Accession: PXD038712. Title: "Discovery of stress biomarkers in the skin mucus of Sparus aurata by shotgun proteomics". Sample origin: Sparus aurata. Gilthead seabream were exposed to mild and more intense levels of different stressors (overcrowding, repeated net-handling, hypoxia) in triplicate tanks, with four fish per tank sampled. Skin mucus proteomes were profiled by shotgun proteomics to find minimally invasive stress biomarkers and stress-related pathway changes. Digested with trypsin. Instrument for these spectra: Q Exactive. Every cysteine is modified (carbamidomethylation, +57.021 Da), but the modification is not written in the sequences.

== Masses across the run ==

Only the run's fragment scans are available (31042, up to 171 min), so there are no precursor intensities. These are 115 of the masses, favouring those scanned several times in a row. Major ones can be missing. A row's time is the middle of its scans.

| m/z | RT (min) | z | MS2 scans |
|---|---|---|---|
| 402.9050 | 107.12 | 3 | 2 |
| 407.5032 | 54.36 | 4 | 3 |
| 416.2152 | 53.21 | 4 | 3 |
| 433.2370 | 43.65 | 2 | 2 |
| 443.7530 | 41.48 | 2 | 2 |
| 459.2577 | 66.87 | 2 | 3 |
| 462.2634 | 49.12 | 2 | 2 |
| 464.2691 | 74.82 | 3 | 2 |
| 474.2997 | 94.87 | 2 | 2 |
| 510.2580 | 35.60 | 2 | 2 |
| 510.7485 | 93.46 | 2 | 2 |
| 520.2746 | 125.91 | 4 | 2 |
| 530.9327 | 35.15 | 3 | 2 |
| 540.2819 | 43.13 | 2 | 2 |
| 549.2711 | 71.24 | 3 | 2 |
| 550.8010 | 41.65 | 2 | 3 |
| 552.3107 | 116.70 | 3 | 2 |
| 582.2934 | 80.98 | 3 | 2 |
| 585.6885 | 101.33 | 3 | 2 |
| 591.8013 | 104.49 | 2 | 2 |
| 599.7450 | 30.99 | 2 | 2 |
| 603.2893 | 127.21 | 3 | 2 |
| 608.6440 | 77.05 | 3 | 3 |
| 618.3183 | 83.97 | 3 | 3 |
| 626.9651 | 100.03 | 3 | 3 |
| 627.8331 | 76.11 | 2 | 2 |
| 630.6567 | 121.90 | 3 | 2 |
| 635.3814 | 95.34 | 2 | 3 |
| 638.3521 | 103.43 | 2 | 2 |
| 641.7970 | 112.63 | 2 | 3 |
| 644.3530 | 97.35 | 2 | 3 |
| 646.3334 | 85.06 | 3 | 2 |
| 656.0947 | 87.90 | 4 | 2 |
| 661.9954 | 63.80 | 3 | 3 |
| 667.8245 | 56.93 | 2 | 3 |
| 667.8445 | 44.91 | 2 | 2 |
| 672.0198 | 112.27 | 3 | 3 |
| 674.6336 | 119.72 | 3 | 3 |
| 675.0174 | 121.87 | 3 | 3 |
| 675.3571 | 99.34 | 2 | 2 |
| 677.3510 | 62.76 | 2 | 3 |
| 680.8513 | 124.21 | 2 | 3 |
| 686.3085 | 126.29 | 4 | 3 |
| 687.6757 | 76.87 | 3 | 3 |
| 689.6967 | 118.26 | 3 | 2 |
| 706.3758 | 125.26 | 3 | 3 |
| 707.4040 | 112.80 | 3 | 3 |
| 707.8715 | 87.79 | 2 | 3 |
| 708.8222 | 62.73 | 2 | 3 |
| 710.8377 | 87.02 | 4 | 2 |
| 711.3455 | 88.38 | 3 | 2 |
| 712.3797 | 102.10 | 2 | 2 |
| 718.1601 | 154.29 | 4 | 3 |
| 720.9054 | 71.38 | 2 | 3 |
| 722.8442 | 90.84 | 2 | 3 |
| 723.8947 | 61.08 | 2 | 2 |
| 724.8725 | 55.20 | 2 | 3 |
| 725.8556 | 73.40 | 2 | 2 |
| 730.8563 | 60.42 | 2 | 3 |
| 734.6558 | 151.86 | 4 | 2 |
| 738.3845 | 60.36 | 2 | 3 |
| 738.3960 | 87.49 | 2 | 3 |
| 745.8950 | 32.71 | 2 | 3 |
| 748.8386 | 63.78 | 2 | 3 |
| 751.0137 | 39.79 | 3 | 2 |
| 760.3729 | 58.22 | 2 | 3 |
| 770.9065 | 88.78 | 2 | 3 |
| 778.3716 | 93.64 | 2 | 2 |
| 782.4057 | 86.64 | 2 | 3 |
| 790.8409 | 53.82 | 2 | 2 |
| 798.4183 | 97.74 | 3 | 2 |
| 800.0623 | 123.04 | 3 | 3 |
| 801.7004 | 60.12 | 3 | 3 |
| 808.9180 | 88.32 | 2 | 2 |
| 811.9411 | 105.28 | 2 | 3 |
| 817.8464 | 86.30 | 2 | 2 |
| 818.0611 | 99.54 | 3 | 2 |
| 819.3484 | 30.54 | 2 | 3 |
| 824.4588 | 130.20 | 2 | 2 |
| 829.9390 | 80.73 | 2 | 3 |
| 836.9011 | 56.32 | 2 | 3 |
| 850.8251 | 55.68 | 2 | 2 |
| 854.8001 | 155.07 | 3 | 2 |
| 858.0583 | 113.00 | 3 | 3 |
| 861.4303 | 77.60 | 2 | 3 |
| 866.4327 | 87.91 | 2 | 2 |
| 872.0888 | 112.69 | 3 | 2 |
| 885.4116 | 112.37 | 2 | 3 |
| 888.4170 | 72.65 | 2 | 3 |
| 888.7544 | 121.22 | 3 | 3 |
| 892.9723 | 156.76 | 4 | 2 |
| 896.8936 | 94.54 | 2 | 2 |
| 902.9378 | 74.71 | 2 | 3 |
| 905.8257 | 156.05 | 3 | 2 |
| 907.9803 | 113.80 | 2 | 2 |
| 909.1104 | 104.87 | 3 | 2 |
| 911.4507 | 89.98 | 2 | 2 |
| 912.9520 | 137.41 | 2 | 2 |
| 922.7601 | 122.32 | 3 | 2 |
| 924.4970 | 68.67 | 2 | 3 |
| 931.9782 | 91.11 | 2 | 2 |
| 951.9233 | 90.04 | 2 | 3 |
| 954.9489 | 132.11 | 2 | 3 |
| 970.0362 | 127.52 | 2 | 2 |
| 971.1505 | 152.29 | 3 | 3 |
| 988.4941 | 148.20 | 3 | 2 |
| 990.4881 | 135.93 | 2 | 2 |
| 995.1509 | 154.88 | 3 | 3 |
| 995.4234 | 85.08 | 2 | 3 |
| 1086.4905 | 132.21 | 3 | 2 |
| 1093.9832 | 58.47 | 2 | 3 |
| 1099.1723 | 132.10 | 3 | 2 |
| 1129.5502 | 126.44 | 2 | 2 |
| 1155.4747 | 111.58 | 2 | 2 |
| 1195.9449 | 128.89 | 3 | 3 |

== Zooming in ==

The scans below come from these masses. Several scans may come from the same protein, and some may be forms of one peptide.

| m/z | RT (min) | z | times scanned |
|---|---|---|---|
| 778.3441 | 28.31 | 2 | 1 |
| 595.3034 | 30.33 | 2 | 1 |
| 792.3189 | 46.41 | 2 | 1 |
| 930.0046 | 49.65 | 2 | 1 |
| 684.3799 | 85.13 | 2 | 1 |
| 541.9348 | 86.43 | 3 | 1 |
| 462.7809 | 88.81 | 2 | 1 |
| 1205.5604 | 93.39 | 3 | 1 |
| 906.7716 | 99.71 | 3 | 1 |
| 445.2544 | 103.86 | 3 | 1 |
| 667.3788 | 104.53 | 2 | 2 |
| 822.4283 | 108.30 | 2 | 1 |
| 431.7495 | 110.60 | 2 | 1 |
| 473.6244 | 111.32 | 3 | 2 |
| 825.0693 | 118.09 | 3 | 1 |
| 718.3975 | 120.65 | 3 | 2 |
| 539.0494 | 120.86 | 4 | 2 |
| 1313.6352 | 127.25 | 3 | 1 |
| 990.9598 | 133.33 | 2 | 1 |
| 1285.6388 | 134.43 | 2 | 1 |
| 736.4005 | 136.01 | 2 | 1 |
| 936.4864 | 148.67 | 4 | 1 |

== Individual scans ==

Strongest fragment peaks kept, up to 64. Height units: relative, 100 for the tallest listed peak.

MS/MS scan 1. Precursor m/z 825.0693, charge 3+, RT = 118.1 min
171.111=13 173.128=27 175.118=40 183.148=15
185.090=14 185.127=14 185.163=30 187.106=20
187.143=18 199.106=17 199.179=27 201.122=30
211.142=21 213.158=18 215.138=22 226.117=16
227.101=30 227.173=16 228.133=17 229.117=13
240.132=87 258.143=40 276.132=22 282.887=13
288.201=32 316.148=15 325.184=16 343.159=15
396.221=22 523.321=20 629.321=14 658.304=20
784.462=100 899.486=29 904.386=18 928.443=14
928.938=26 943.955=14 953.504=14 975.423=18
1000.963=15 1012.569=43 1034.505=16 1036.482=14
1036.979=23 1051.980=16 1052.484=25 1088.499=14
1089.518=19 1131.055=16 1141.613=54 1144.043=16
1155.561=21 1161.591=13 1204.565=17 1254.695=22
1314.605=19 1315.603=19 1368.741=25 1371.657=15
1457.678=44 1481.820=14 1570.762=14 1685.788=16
Candidates, best first: {"GSLLGCSIDISNTSDMEAVTFKK": "90%"}
Source protein: Calpain-1 catalytic subunit (CAPN1, A0A671V5F1)
What each peak is:
b3-H2O 240.132
y13 1457.678
b3 258.143
y19^2+i 1052.484
y10 1155.561
y4 523.321
y19^2 1051.980
y15 1685.788
y8 953.504
y14 1570.762

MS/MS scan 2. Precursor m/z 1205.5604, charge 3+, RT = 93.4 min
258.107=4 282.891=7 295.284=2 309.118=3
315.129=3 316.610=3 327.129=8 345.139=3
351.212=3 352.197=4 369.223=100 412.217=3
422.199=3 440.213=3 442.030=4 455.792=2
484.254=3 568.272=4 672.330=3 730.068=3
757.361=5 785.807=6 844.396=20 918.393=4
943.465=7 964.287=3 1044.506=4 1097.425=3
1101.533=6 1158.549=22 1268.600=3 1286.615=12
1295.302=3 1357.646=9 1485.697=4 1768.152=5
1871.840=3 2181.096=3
Candidates, best first: no confident match

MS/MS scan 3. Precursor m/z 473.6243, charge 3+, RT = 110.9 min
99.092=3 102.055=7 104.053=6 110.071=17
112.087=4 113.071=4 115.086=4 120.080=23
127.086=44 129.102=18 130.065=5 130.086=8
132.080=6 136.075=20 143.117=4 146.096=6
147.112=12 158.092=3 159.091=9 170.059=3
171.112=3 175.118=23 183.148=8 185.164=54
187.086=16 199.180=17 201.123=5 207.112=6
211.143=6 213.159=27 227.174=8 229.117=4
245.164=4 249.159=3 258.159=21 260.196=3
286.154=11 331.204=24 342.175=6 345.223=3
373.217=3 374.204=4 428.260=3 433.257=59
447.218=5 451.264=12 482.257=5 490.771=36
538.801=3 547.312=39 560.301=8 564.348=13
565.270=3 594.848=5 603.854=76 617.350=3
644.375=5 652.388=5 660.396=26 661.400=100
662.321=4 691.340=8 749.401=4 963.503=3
Candidates, best first: {"VLLLDGRGHLLGR": "99%"}
Source protein: Large ribosomal subunit protein uL13 (RPL13A, A0A671TW57)
What each peak is:
y11^2 603.854
y8^2 433.257
a2 185.164
y10^2 547.312
y9^2 490.771
b2 213.159
y12^2 660.396
y1 175.118
int. LL-CO 199.180
imm(H) 110.071
int. LL 227.174
int. LD-CO 201.123
y11-H2O^2 594.848
y6 652.388
y9-NH3^2 482.257
int. LG-CO 143.117
imm(R-NH3) 112.087
int. LD 229.117
y3 345.223
y10-NH3^2 538.801
y9-NH3 963.503
y1-NH3 158.092
int. LG 171.112
Probable second peptide in the scan: INGGIYLMIDNAK (3+), giving y1 147.112, b4 342.175, y4 447.218, y5 560.301, y6 691.340

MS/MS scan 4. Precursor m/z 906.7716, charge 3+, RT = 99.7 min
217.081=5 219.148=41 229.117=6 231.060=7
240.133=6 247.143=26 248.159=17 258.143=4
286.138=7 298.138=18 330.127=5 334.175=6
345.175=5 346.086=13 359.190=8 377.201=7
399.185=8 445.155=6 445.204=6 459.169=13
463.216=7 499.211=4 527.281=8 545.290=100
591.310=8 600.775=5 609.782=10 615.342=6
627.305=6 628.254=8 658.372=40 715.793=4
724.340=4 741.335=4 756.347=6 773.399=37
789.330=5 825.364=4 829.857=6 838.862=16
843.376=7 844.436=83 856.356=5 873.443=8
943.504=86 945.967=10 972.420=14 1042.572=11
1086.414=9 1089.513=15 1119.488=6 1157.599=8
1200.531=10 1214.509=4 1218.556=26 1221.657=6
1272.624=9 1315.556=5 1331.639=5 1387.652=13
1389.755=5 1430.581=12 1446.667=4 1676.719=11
Candidates, best first: {"VFSEKPANSEELDDDVVADLPAETK": "99%"}
Source protein: Calpain-1 catalytic subunit (CAPN1, A0A671V5F1)
What each peak is:
y5 545.290
y9 943.504
y8 844.436
a2 219.148
y6 658.372
y7 773.399
b11 1218.556
b2 247.143
int. PAE 298.138
y2 248.159
b15^2 838.862
b10 1089.513
y13 1387.652
int. LDDD 459.169
int. DDD 346.086
b15 1676.719
y10 1042.572
b11^2 609.782
y12 1272.624
int. PAET 399.185
y5-H2O 527.281
b8 873.443
y11 1157.599
y3-H2O 359.190
int. PANSEE 628.254
b5 591.310
int. VAD 286.138
int. DD 231.060
b4 463.216
y3 377.201
int. EK-H2O 240.133
b3 334.175
int. LD 229.117
b4-H2O 445.204
int. DDDV 445.155
b15-H2O^2 829.857
b12 1331.639
int. SEK 345.175
int. SE 217.081
b11-H2O^2 600.775
int. DDV 330.127
b13 1446.667
int. EK 258.143
int. PANSE 499.211

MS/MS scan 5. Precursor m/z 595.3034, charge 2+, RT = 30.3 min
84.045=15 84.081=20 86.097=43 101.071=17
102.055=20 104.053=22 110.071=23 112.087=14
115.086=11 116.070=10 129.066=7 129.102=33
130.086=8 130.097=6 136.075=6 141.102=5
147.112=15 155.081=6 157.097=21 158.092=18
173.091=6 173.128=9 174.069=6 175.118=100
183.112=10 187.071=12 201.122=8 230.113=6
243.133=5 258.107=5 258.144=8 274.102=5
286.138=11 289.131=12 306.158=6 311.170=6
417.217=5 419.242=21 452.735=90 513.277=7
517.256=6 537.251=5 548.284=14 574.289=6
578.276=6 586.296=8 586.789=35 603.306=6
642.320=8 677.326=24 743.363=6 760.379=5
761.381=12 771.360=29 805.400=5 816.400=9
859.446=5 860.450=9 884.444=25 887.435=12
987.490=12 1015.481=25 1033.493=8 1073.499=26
Candidates, best first: {"VGEAREELMR": "99%"}
Source protein: ADP-ribosylation factor (arf2a, A0A671Y214)
What each peak is:
y1 175.118
y7^2 452.735
imm(L/I) 86.097
parent-NH3^2 586.789
a2 129.102
b7 771.360
y9-NH3 1073.499
b9 1015.481
b8 884.444
y5 677.326
imm(M) 104.053
y3 419.242
b2 157.097
imm(E) 102.055
y1-NH3 158.092
imm(E-H2O) 84.045
imm(R-NH3) 112.087
y4 548.284
int. GE 187.071
a9 987.490
y2-NH3 289.131
y7-NH3 887.435
b3 286.138
y6-NH3 816.400
parent-H2O^2 586.296
a3 258.144
b6 642.320
b5 513.277
y2 306.158
a7 743.363
y8^2 517.256
int. GEA 258.107
y6^2 417.217
y9-NH3^2 537.251
int. EL 243.133

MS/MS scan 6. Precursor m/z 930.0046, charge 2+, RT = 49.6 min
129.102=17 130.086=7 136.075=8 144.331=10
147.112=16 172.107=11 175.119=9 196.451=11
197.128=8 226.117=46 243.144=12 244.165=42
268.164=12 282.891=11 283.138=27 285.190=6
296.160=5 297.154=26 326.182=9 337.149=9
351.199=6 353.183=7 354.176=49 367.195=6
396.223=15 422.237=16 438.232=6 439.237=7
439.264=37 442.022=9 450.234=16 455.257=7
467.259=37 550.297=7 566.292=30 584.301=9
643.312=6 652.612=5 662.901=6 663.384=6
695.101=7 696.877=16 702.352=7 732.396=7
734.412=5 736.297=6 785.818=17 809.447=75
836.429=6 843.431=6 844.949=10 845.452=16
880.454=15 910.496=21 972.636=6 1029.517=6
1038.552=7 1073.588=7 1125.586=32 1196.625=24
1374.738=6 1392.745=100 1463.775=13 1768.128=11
Candidates, best first: {"IGPQAPVASQTPPTAAQPK": "99%"}
Source protein: Zinc finger protein 346 (ZNF346, A0A671XG34)
What each peak is:
y14 1392.745
y8 809.447
int. GPQA 354.176
int. PQ 226.117
y2 244.165
b5 467.259
a5 439.264
y11 1125.586
int. PPTAAQ 566.292
int. GPQ 283.138
int. PQA 297.154
y12 1196.625
y9 910.496
y1-H2O 129.102
y17^2+i 845.452
y1 147.112
b5-NH3 450.234
y14^2 696.877
b4 396.223
y15 1463.775
b3 268.164
y17^2 844.949
int. PVASQT 584.301
int. PV 197.128
y15^2 732.396
y10 1038.552
y1-NH3 130.086
y14-H2O 1374.738
y17-NH3^2 836.429
b7 663.384
int. PPTA 367.195
int. PPTAA 438.232
int. TPP 296.160
b8 734.412

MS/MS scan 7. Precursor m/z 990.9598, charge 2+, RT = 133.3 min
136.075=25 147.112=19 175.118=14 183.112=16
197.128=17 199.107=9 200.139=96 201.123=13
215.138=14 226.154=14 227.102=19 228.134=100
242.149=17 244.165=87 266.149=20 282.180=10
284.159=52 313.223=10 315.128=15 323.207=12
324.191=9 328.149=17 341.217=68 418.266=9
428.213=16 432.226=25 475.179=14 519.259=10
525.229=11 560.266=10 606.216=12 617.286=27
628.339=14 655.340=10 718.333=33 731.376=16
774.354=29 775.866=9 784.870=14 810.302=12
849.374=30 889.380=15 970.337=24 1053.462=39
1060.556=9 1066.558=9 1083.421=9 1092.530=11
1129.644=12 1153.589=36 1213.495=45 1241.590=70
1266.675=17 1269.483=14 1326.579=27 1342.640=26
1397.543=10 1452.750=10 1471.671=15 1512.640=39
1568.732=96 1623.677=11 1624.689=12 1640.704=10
Candidates, best first: {"NLLQGELCGFMTGSNDPK": "99%"}
Source protein: Protein S100 (A0A671VK28)
What each peak is:
b2 228.134
a2 200.139
y2 244.165
b3 341.217
y11 1213.495
y14 1512.640
y10 1053.462
y7 718.333
y8 849.374
y12 1326.579
y6 617.286
y1 147.112
int. LQ 242.149
int. LQGE 428.213
int. QGE 315.128
y2-H2O 226.154
y15-NH3+i 1624.689
b3-H2O 323.207
y15-NH3 1623.677
y15 1640.704
a3 313.223
y5 560.266
b6 655.340
b3-NH3 324.191

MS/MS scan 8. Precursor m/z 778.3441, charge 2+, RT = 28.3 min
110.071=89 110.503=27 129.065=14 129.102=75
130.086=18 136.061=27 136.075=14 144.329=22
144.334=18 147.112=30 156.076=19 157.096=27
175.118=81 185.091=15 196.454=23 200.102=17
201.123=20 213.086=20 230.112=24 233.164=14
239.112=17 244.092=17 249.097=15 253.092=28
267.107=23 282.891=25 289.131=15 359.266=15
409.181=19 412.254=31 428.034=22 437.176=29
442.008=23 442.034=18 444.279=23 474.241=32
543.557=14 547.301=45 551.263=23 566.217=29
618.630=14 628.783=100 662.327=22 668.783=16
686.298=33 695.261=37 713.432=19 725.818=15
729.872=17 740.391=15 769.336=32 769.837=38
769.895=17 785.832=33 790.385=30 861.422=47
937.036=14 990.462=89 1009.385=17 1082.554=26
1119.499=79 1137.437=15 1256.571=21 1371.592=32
Candidates, best first: {"SPDHEEAQDQLMR": "99%"}
Source protein: DnaJ homolog subfamily C member 3 (dnajc3b, A0A671UVA5)
What each peak is:
y10^2 628.783
imm(H) 110.071
y8 990.462
y1 175.118
y9 1119.499
y7 861.422
y4 547.301
parent-H2O^2+i 769.837
b6 695.261
y11^2 686.298
y11 1371.592
parent-H2O^2 769.336
y6 790.385
b5 566.217
b4 437.176
int. DH 253.092
a2 157.096
int. HE 267.107
y5 662.327
y10 1256.571
int. PD 213.086
a4 409.181
int. HE-CO 239.112
int. AQ 200.102
int. QD 244.092
b9 1009.385
y12-H2O^2 725.818
b10 1137.437
int. HE-H2O 249.097
b2 185.091
y2-NH3 289.131

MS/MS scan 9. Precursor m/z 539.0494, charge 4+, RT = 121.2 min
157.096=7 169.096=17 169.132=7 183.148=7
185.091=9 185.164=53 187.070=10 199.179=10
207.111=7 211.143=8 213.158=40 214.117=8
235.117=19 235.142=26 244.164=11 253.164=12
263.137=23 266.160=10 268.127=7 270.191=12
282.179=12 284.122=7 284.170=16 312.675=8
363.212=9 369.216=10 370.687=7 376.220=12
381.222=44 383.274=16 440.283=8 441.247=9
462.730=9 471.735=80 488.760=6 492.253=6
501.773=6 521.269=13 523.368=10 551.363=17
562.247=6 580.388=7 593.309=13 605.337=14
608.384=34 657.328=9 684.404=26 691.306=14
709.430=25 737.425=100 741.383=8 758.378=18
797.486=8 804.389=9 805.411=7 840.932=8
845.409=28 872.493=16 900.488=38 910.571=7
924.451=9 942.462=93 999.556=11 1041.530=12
Candidates, best first: {"LRLPAGEYVIVPSTFEPHK": "99%"}
Source protein: Calpain-1 catalytic subunit (CAPN1, A0A671V5F1)
What each peak is:
b7 737.425
y8 942.462
y8^2 471.735
int. VI-CO 185.164
y3 381.222
int. VI 213.158
b8 900.488
b6 608.384
y7 845.409
int. YV-CO 235.142
a7 709.430
int. YV 263.137
int. PH 235.117
y6 758.378
b5 551.363
int. PA 169.096
y2 284.170
a8 872.493
b3 383.274
y9^2 521.269
b2-NH3 253.164
y9 1041.530
int. YVI 376.220
b2 270.191
int. LPA 282.179
b9 999.556
a5 523.368
int. GE 187.070
b7^2 369.216
y2-H2O 266.160
y3-H2O 363.212
y5 657.328
y8-H2O^2 462.730
int. PS 185.091
y8-H2O 924.451
int. LP 211.143
y6-H2O^2 370.687
a6 580.388
int. PS-CO 157.096
int. LP-CO 183.148
int. PSTFE 562.247
y4-H2O 492.253

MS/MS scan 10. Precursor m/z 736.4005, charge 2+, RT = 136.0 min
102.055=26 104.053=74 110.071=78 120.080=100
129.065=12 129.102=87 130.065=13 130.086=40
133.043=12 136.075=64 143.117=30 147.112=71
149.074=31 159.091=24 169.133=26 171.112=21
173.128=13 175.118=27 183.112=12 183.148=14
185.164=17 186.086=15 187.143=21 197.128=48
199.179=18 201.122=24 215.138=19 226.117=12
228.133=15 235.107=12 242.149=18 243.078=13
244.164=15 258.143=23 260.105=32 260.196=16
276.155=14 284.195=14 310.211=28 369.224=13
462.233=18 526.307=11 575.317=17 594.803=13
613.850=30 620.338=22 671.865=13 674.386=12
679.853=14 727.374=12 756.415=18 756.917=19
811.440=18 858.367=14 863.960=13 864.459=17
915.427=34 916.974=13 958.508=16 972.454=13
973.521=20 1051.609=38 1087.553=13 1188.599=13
Candidates, best first: {"LGLTEFHVLWEK": "99%"}
Source protein: Calpain-1 catalytic subunit (CAPN1, A0A671V5F1)
What each peak is:
imm(F) 120.080
y1-H2O 129.102
imm(H) 110.071
y1 147.112
y1-NH3 130.086
a2 143.117
imm(E) 102.055
imm(W) 159.091
y2-H2O 258.143
b2 171.112
y6 811.440
y3 462.233
y4 575.317
y7 958.508
b3 284.195
y2 276.155
y11^2 679.853
y8 1087.553
y9^2 594.803
y9 1188.599
y5 674.386

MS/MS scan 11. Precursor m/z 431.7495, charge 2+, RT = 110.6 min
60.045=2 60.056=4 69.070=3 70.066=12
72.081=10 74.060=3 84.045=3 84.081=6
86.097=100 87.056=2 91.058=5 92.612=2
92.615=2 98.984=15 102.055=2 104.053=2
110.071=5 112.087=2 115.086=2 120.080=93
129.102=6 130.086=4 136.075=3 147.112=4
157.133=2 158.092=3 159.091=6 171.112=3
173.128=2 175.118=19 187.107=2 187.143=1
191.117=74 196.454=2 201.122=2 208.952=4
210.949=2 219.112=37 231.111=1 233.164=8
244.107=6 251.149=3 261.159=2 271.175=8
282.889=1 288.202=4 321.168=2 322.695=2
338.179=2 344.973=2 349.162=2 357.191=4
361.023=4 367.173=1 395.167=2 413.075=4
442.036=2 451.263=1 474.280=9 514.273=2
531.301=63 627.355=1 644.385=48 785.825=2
Candidates, best first: {"AFIGWLR": "99%"}
Source protein: SEC24 homolog A, COPII coat complex component (SEC24A, A0A671Y534)
What each peak is:
imm(L/I) 86.097
imm(F) 120.080
a2 191.117
y4 531.301
y5 644.385
b2 219.112
y1 175.118
y3 474.280
int. FI-CO 233.164
y2-NH3 271.175
imm(W) 159.091
int. GW 244.107
y2 288.202
int. IGW 357.191
y1-NH3 158.092
int. IG 171.112
y4-NH3 514.273
int. FI 261.159
y5^2 322.695
imm(R-NH3) 112.087
y5-NH3 627.355

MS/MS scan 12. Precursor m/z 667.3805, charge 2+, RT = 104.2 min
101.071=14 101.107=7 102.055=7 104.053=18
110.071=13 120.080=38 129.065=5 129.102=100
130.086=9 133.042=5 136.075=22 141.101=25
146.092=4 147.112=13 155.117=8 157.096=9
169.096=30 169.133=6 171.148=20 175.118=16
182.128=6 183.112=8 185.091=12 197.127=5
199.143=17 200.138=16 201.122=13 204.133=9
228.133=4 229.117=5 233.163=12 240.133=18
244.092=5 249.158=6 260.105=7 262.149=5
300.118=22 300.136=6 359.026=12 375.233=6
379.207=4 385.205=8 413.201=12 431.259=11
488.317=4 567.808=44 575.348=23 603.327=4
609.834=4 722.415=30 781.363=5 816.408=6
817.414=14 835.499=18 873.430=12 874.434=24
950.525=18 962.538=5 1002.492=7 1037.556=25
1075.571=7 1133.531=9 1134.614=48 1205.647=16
Candidates, best first: {"KAPSDLFSIISR": "99%"}
Source protein: Calpain-1 catalytic subunit (CAPN1, A0A671V5F1)
What each peak is:
y10 1134.614
y10^2 567.808
imm(F) 120.080
y6 722.415
y9 1037.556
y5 575.348
int. PSD 300.118
y8 950.525
y7 835.499
b2 200.138
y11 1205.647
y1 175.118
int. PSDL 413.201
b2-NH3 183.112
a1 101.107
y3 375.233
b2-H2O 182.128
y2 262.149
y11^2 603.327
y4 488.317

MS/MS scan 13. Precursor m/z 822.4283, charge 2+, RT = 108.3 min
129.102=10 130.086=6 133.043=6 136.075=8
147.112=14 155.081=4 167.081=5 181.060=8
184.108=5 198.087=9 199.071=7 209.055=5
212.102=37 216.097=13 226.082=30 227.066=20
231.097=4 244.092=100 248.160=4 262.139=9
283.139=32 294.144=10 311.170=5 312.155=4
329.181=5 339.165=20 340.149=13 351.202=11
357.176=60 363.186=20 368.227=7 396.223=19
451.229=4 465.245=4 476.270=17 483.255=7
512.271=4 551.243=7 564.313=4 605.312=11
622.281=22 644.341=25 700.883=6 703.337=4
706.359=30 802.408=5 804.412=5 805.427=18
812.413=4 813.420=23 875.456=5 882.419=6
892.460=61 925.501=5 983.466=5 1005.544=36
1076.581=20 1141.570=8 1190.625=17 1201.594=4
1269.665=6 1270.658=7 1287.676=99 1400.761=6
Candidates, best first: {"QDLPNALSVTELTDK": "99%"}
Source protein: a variant or close relative of ADP-ribosylation factor (arf2a, A0A671Y214)
What each peak is:
b2 244.092
y12 1287.676
y8 892.460
b3 357.176
int. PN 212.102
y9 1005.544
int. PNA 283.139
b2-H2O 226.082
y6 706.359
y12^2 644.341
parent-H2O^2 813.420
b6-NH3 622.281
y10 1076.581
y3 363.186
b3-H2O 339.165
b2-NH3 227.066
int. LPNA 396.223
y7 805.427
y11 1190.625
y4 476.270
y1 147.112
a2 216.097
b3-NH3 340.149
y5 605.312
y1-H2O 129.102
y2 262.139
y12-NH3 1270.658
b5-NH3 551.243
y1-NH3 130.086
y13^2 700.883
y13 1400.761
y12-H2O 1269.665
int. PN-CO 184.108
a3 329.181
int. TE 231.097
Probable second peptide in the scan: SPGAGLYGVTSECAQTYQDDLTK (3+), giving y2 248.160, b6 483.255, b8 703.337, b9 802.408, y7 882.419, y8 983.466

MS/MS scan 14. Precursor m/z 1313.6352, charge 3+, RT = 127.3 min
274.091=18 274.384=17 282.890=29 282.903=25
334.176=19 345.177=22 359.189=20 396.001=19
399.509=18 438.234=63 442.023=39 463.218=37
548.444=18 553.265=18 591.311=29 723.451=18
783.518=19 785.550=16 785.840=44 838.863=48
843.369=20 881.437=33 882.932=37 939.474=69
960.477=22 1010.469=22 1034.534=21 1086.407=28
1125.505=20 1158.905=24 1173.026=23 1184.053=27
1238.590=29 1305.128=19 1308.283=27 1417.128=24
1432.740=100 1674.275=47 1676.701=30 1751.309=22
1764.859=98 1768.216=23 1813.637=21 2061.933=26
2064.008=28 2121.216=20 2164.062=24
Candidates, best first: {"VFSEKPANSEELDDDVVADLPAETKLDESQIDSGFK isolated at M+1": "90%"}
Source protein: Calpain-1 catalytic subunit (CAPN1, A0A671V5F1)
What each peak is:
y16 1764.859
y17^2 939.474
y4 438.234
b15^2 838.863
y31^2 1674.275
b4 463.218
y16^2 882.932
y8 881.437
b5 591.311
y11 1238.590
y19 2064.008
y9 1010.469
b9 960.477
int. SEK 345.177
y10 1125.505
int. ETK 359.189
b3 334.176
y5 553.265

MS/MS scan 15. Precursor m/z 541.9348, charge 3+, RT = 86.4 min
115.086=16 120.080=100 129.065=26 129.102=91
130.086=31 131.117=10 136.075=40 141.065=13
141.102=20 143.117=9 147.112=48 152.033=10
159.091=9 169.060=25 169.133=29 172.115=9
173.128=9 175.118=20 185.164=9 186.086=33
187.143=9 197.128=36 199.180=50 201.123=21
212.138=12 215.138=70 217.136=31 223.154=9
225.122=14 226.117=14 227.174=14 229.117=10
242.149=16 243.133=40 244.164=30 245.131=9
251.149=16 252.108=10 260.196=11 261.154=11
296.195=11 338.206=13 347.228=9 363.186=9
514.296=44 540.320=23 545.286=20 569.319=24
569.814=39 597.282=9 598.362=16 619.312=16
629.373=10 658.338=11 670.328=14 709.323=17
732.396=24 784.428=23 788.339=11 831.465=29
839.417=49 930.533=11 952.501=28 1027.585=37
Candidates, best first: {"GQAFMHLGSGYQSLK": "99%"}
Source protein: Uncharacterized LOC115594137 (si:dkey-250d21.1, A0A671VPK0)
What each peak is:
imm(F) 120.080
y1-H2O 129.102
y8 839.417
y1 147.112
imm(Y) 136.075
b2 186.086
y1-NH3 130.086
y9 952.501
b2-NH3 169.060
y10^2 545.286
y2 260.196
y3 347.228

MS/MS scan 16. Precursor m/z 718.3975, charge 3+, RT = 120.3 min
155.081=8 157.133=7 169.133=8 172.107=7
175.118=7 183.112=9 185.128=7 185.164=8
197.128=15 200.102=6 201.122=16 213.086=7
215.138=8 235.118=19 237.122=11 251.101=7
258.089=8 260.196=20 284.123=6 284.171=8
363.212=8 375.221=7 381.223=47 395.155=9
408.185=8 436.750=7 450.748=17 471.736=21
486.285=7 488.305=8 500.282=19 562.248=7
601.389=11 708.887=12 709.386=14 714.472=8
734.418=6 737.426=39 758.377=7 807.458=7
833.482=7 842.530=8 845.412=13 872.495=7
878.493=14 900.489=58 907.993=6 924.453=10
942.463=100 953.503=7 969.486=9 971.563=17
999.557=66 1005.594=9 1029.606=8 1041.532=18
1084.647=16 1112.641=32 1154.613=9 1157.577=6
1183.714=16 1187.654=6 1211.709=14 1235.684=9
Same neutral mass as scan 9, at another charge. Recurring here: scan 9's b9, y2, y3, y6, y7, y8, y8^2 and y9.
Candidates, best first: {"LRLPAGEYVIVPSTFEPHK": "99%"}
Source protein: Calpain-1 catalytic subunit (CAPN1, A0A671V5F1)
What each peak is:
y8 942.463
b9 999.557
b8 900.489
y3 381.223
b7 737.426
b10 1112.641
y8^2 471.736
int. PH 235.118
b9^2 500.282
y9 1041.532
a9 971.563
b8^2 450.748
a10 1084.647
a11 1183.714
int. VP 197.128
b11 1211.709
y7 845.412
y8-H2O 924.453
y10 1154.613
y3-H2O 363.212
int. VP-CO 169.133
y2 284.171
a8 872.495
int. PSTFE 562.248
y6 758.377

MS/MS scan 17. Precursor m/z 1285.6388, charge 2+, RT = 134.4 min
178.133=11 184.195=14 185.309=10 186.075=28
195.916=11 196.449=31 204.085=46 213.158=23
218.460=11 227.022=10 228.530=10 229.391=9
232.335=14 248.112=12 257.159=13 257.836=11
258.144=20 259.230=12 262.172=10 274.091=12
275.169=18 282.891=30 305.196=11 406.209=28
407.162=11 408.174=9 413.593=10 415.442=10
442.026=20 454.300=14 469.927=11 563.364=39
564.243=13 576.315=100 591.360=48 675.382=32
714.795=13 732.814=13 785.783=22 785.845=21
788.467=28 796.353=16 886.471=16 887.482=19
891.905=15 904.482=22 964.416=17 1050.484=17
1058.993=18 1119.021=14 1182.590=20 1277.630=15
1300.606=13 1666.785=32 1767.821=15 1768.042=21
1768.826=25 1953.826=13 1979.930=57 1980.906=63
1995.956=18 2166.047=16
Candidates, best first: {"LVLQHPDTPGQSDCSFLVGLMQK": "99%"}
Source protein: Calpain-1 catalytic subunit (CAPN1, A0A671V5F1)
What each peak is:
y5 576.315
y18 1979.930
b5 591.360
a5 563.364
y6 675.382
y15 1666.785
y7 788.467
y3 406.209
y16+i 1768.826
b2 213.158
b8 904.482
y10 1182.590
y2-NH3 258.144
y2 275.169
y19^2 1058.993
y19-NH3^2 1050.484
b8-H2O 886.471
y16 1767.821
b16^2 891.905
b4 454.300
y2-H2O 257.159

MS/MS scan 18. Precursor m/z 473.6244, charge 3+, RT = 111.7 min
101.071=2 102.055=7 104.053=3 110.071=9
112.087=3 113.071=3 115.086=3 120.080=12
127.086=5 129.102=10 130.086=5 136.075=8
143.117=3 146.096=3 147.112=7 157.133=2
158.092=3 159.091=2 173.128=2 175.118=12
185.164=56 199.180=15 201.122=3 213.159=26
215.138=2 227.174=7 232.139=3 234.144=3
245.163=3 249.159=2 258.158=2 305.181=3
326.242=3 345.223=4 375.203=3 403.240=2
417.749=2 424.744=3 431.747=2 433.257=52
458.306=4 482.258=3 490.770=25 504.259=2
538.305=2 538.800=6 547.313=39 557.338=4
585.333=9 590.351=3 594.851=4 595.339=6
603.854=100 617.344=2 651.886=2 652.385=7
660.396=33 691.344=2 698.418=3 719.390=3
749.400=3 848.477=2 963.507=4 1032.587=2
Same precursor as scan 3. The peaks in common include that scan's y1, y3, y6, y8^2, y9^2, y10^2, y11^2 and y12^2.
Candidates, best first: {"VLLLDGRGHLLGR": "99%"}
Source protein: Large ribosomal subunit protein uL13 (RPL13A, A0A671TW57)
What each peak is:
y11^2 603.854
a2 185.164
y8^2 433.257
y10^2 547.313
y12^2 660.396
b2 213.159
y9^2 490.770
int. LL-CO 199.180
y1 175.118
imm(H) 110.071
int. LL 227.174
y6 652.385
y11-NH3^2 595.339
y10-NH3^2 538.800
y3 345.223
y4 458.306
y11-H2O^2 594.851
y9-NH3 963.507
y2 232.139
y9-NH3^2 482.258
y8-NH3^2 424.744
imm(R-NH3) 112.087
b3 326.242
y1-NH3 158.092
y12-NH3^2 651.886
y8-NH3 848.477
y10-H2O^2 538.305

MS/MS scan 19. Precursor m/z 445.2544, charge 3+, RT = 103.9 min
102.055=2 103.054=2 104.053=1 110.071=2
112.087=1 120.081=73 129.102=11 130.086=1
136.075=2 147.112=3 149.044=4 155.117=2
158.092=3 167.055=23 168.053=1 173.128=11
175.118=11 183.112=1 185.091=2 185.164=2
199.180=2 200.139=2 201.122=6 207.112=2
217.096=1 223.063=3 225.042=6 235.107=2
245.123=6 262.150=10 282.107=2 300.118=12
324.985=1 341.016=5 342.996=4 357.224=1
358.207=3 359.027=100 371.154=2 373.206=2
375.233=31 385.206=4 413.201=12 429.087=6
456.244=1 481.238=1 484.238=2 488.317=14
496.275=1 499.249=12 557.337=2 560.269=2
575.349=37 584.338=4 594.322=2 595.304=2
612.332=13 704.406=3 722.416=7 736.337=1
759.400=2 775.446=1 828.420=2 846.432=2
The same neutral mass as scan 12, in a different charge state and at about the same time. The peaks in common include scan 12's b2, y1, y2, y3, y4, y5 and y6.
Candidates, best first: {"KAPSDLFSIISR": "99%"}
Source protein: Calpain-1 catalytic subunit (CAPN1, A0A671V5F1)
What each peak is:
imm(F) 120.081
y5 575.349
y3 375.233
y4 488.317
b6 612.332
b5 499.249
int. PSDL 413.201
int. PSD 300.118
y1 175.118
int. SI-CO 173.128
y2 262.150
y6 722.416
int. SI 201.122
y2-NH3 245.123
a6 584.338
y3-NH3 358.207
y1-NH3 158.092
y6-H2O 704.406
int. APSD 371.154
int. PSDLF 560.269
b6-NH3 595.304
b6-H2O 594.322
b8-H2O 828.420
int. FS-CO 207.112
y5-H2O 557.337
int. PSD-H2O 282.107
b7 759.400
b8 846.432
int. FS 235.107
b2 200.139
int. PS 185.091
y3-H2O 357.224
imm(R-NH3) 112.087
int. FS-H2O 217.096
b5-H2O 481.238
b2-NH3 183.112

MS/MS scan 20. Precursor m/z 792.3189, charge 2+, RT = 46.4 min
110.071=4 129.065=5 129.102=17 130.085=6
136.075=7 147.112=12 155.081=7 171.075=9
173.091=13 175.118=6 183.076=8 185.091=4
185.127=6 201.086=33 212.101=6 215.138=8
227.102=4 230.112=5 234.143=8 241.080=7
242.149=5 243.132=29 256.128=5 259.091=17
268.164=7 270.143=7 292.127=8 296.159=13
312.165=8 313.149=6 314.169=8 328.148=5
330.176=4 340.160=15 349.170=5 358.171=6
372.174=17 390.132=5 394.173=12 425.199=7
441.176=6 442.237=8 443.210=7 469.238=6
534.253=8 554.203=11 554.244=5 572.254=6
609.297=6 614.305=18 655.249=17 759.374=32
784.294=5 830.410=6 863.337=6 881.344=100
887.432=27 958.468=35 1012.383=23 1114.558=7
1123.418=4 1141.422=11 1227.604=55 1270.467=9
Candidates, best first: {"EALEEMPETCCSK": "90%"}
Source protein: Uncharacterized LOC115594137 (si:dkey-250d21.1, A0A671VPK0)
What each peak is:
y7 881.344
b2 201.086
int. LE 243.132
y8 1012.383
y1-H2O 129.102
y5 655.249
int. LEE 372.174
int. EE 259.091
b3-H2O 296.159
a2 173.091
y3 394.173
y1 147.112
y9 1141.422
y4 554.203
y10 1270.467
b3 314.169
b2-H2O 183.076
y2 234.143
int. LE-CO 215.138
b4-H2O 425.199
int. EE-H2O 241.080
b4 443.210
y1-NH3 130.085
y7^2 441.176
y7-H2O 863.337
int. AL 185.127
b5 572.254
int. EEM 390.132
b5-H2O 554.244
int. PET 328.148
y6 784.294
int. PE 227.102
y9-H2O 1123.418

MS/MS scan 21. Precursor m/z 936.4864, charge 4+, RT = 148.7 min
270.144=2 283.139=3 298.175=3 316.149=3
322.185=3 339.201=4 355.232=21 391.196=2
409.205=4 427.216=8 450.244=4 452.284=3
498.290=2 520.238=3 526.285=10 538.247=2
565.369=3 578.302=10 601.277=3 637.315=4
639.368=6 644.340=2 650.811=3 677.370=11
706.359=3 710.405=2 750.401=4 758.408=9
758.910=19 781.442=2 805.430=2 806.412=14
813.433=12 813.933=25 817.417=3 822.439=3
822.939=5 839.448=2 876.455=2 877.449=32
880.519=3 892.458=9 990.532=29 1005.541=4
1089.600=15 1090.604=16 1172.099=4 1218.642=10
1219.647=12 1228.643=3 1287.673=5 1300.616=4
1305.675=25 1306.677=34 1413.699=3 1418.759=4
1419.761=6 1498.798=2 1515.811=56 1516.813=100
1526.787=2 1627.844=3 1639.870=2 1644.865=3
Against scan 13, this peptide measures about 2099.07 Da heavier. Recurring here: that scan's y6, y7, y8, y9, y12 and y12^2.
Candidates, best first: {"MLQEDELRDAVLLIFANKQDLPNALSVTELTDK": "90%"}
Source protein: a variant or close relative of ADP-ribosylation factor (arf2a, A0A671Y214)
What each peak is:
b21-H2O^2 1219.647
y8 892.458
y12 1287.673
b20^2 1172.099
y9 1005.541
b11 1300.616
y6 706.359
b12 1413.699
b10^2 601.277
int. PNA 283.139
b11^2 650.811
b21^2 1228.643
y12^2 644.340
b13 1526.787
y7 805.430
b14 1639.870
Probable second peptide in the scan: LLQPISEVIAEVQQFR (2+), giving y2 322.185, b3 355.232, y3 450.244, b4 452.284, b5 565.369, y4 578.302, y5 677.370, b7 781.442, y6 806.412, y7 877.449, y8 990.532, y9 1089.600, y10 1218.642, y11 1305.675, y12 1418.759, y13 1515.811

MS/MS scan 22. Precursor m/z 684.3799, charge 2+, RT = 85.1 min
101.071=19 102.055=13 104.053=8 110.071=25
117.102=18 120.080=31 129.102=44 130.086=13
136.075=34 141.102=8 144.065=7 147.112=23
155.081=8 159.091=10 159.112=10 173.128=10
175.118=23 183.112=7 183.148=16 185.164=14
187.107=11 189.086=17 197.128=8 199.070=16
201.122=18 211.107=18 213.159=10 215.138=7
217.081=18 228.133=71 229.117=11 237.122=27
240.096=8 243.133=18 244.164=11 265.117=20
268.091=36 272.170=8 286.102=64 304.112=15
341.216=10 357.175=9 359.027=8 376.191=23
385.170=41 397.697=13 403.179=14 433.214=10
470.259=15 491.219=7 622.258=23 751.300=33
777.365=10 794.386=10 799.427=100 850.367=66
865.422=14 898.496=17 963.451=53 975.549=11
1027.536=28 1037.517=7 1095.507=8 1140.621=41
Candidates, best first: {"VQIEVPETSLPR": "99%"}
Source protein: Uncharacterized LOC115594137 (si:dkey-250d21.1, A0A671VPK0)
What each peak is:
y7 799.427
b2 228.133
y10 1140.621
y9 1027.536
y1 175.118
imm(Q) 101.071
b2-NH3 211.107
y8 898.496
b4 470.259
imm(E) 102.055
b3 341.216
y2 272.170
Probable second peptide in the scan: DTSVIVEMDNSR (2+), giving b2 217.081, b3 304.112, y3 376.191, b4 403.179, y4 491.219, y5 622.258, y6 751.300, y7 850.367, y8 963.451

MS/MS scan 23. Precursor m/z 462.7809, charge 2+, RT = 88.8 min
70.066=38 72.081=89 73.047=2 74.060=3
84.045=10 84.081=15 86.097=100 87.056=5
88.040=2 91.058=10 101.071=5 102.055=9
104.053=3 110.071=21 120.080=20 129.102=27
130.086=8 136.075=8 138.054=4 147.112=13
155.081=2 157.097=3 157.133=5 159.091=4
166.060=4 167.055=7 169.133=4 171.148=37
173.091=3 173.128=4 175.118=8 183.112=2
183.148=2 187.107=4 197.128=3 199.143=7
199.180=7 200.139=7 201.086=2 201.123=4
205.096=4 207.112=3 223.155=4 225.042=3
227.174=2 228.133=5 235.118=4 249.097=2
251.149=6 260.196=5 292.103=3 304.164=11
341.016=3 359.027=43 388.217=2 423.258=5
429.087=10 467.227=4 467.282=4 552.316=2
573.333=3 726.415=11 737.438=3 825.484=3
Candidates, best first: {"VVGFVYLK": "99%"}
Source protein: Si:ch73-142c19.1 (fbxw12, A0A671VUY4)
What each peak is:
imm(L/I) 86.097
imm(V) 72.081
a2 171.148
y1-H2O 129.102
imm(F) 120.080
imm(K-NH3) 84.081
y1 147.112
y6 726.415
int. VGF 304.164
imm(Y) 136.075
y1-NH3 130.086
b2 199.143
y3 423.258
y2 260.196
int. GF 205.096
int. GFVY 467.227
int. VG 157.097
y7 825.484

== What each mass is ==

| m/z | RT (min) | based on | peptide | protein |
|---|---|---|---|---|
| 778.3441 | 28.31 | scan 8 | SPDHEEAQDQLMR | dnajc3b |
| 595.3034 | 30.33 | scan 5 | VGEAREELMR | arf2a |
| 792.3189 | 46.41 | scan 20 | EALEEMPETCCSK | si:dkey-250d21.1 |
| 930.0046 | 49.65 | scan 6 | IGPQAPVASQTPPTAAQPK | ZNF346 |
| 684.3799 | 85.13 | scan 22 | VQIEVPETSLPR | si:dkey-250d21.1 |
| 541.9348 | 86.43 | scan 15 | GQAFMHLGSGYQSLK | si:dkey-250d21.1 |
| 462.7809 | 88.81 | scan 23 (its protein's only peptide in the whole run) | VVGFVYLK | fbxw12 (rests on one peptide) |
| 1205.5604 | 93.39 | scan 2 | no label | - |
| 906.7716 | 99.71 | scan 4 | VFSEKPANSEELDDDVVADLPAETK | CAPN1 |
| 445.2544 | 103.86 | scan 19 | KAPSDLFSIISR | CAPN1 |
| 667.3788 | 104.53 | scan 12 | KAPSDLFSIISR | CAPN1 |
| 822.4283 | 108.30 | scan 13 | QDLPNALSVTELTDK | a variant or close relative of arf2a |
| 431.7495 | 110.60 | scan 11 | AFIGWLR | SEC24A |
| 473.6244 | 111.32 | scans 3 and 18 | VLLLDGRGHLLGR | RPL13A |
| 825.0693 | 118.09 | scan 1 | GSLLGCSIDISNTSDMEAVTFKK | CAPN1 |
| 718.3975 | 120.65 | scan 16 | LRLPAGEYVIVPSTFEPHK | CAPN1 |
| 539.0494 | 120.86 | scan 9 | LRLPAGEYVIVPSTFEPHK | CAPN1 |
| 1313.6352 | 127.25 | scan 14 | VFSEKPANSEELDDDVVADLPAETKLDESQIDSGFK isolated at M+1 | CAPN1 |
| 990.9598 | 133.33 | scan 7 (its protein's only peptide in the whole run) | NLLQGELCGFMTGSNDPK | Protein S100 (A0A671VK28) (rests on one peptide) |
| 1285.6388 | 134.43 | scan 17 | LVLQHPDTPGQSDCSFLVGLMQK | CAPN1 |
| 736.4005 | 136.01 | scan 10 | LGLTEFHVLWEK | CAPN1 |
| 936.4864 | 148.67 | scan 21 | MLQEDELRDAVLLIFANKQDLPNALSVTELTDK | a variant or close relative of arf2a |

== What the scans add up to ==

- Scans 1, 4, 9, 10, 12, 14, 16, 17 and 19: 7 peptides of Calpain-1 catalytic subunit (CAPN1, A0A671V5F1). These scans cover residues 225-236, 241-263, 395-417, 478-496, 504-539 and 596-607 of its 705 residues.
- Scans 5, 13 and 21: 3 peptides of ADP-ribosylation factor (arf2a, A0A671Y214) or of its close relatives.
- Scans 15, 20 and 22: 3 peptides of Uncharacterized LOC115594137 (si:dkey-250d21.1, A0A671VPK0). These scans cover residues 1119-1130, 1519-1533 and 1606-1618 of its 2448 residues.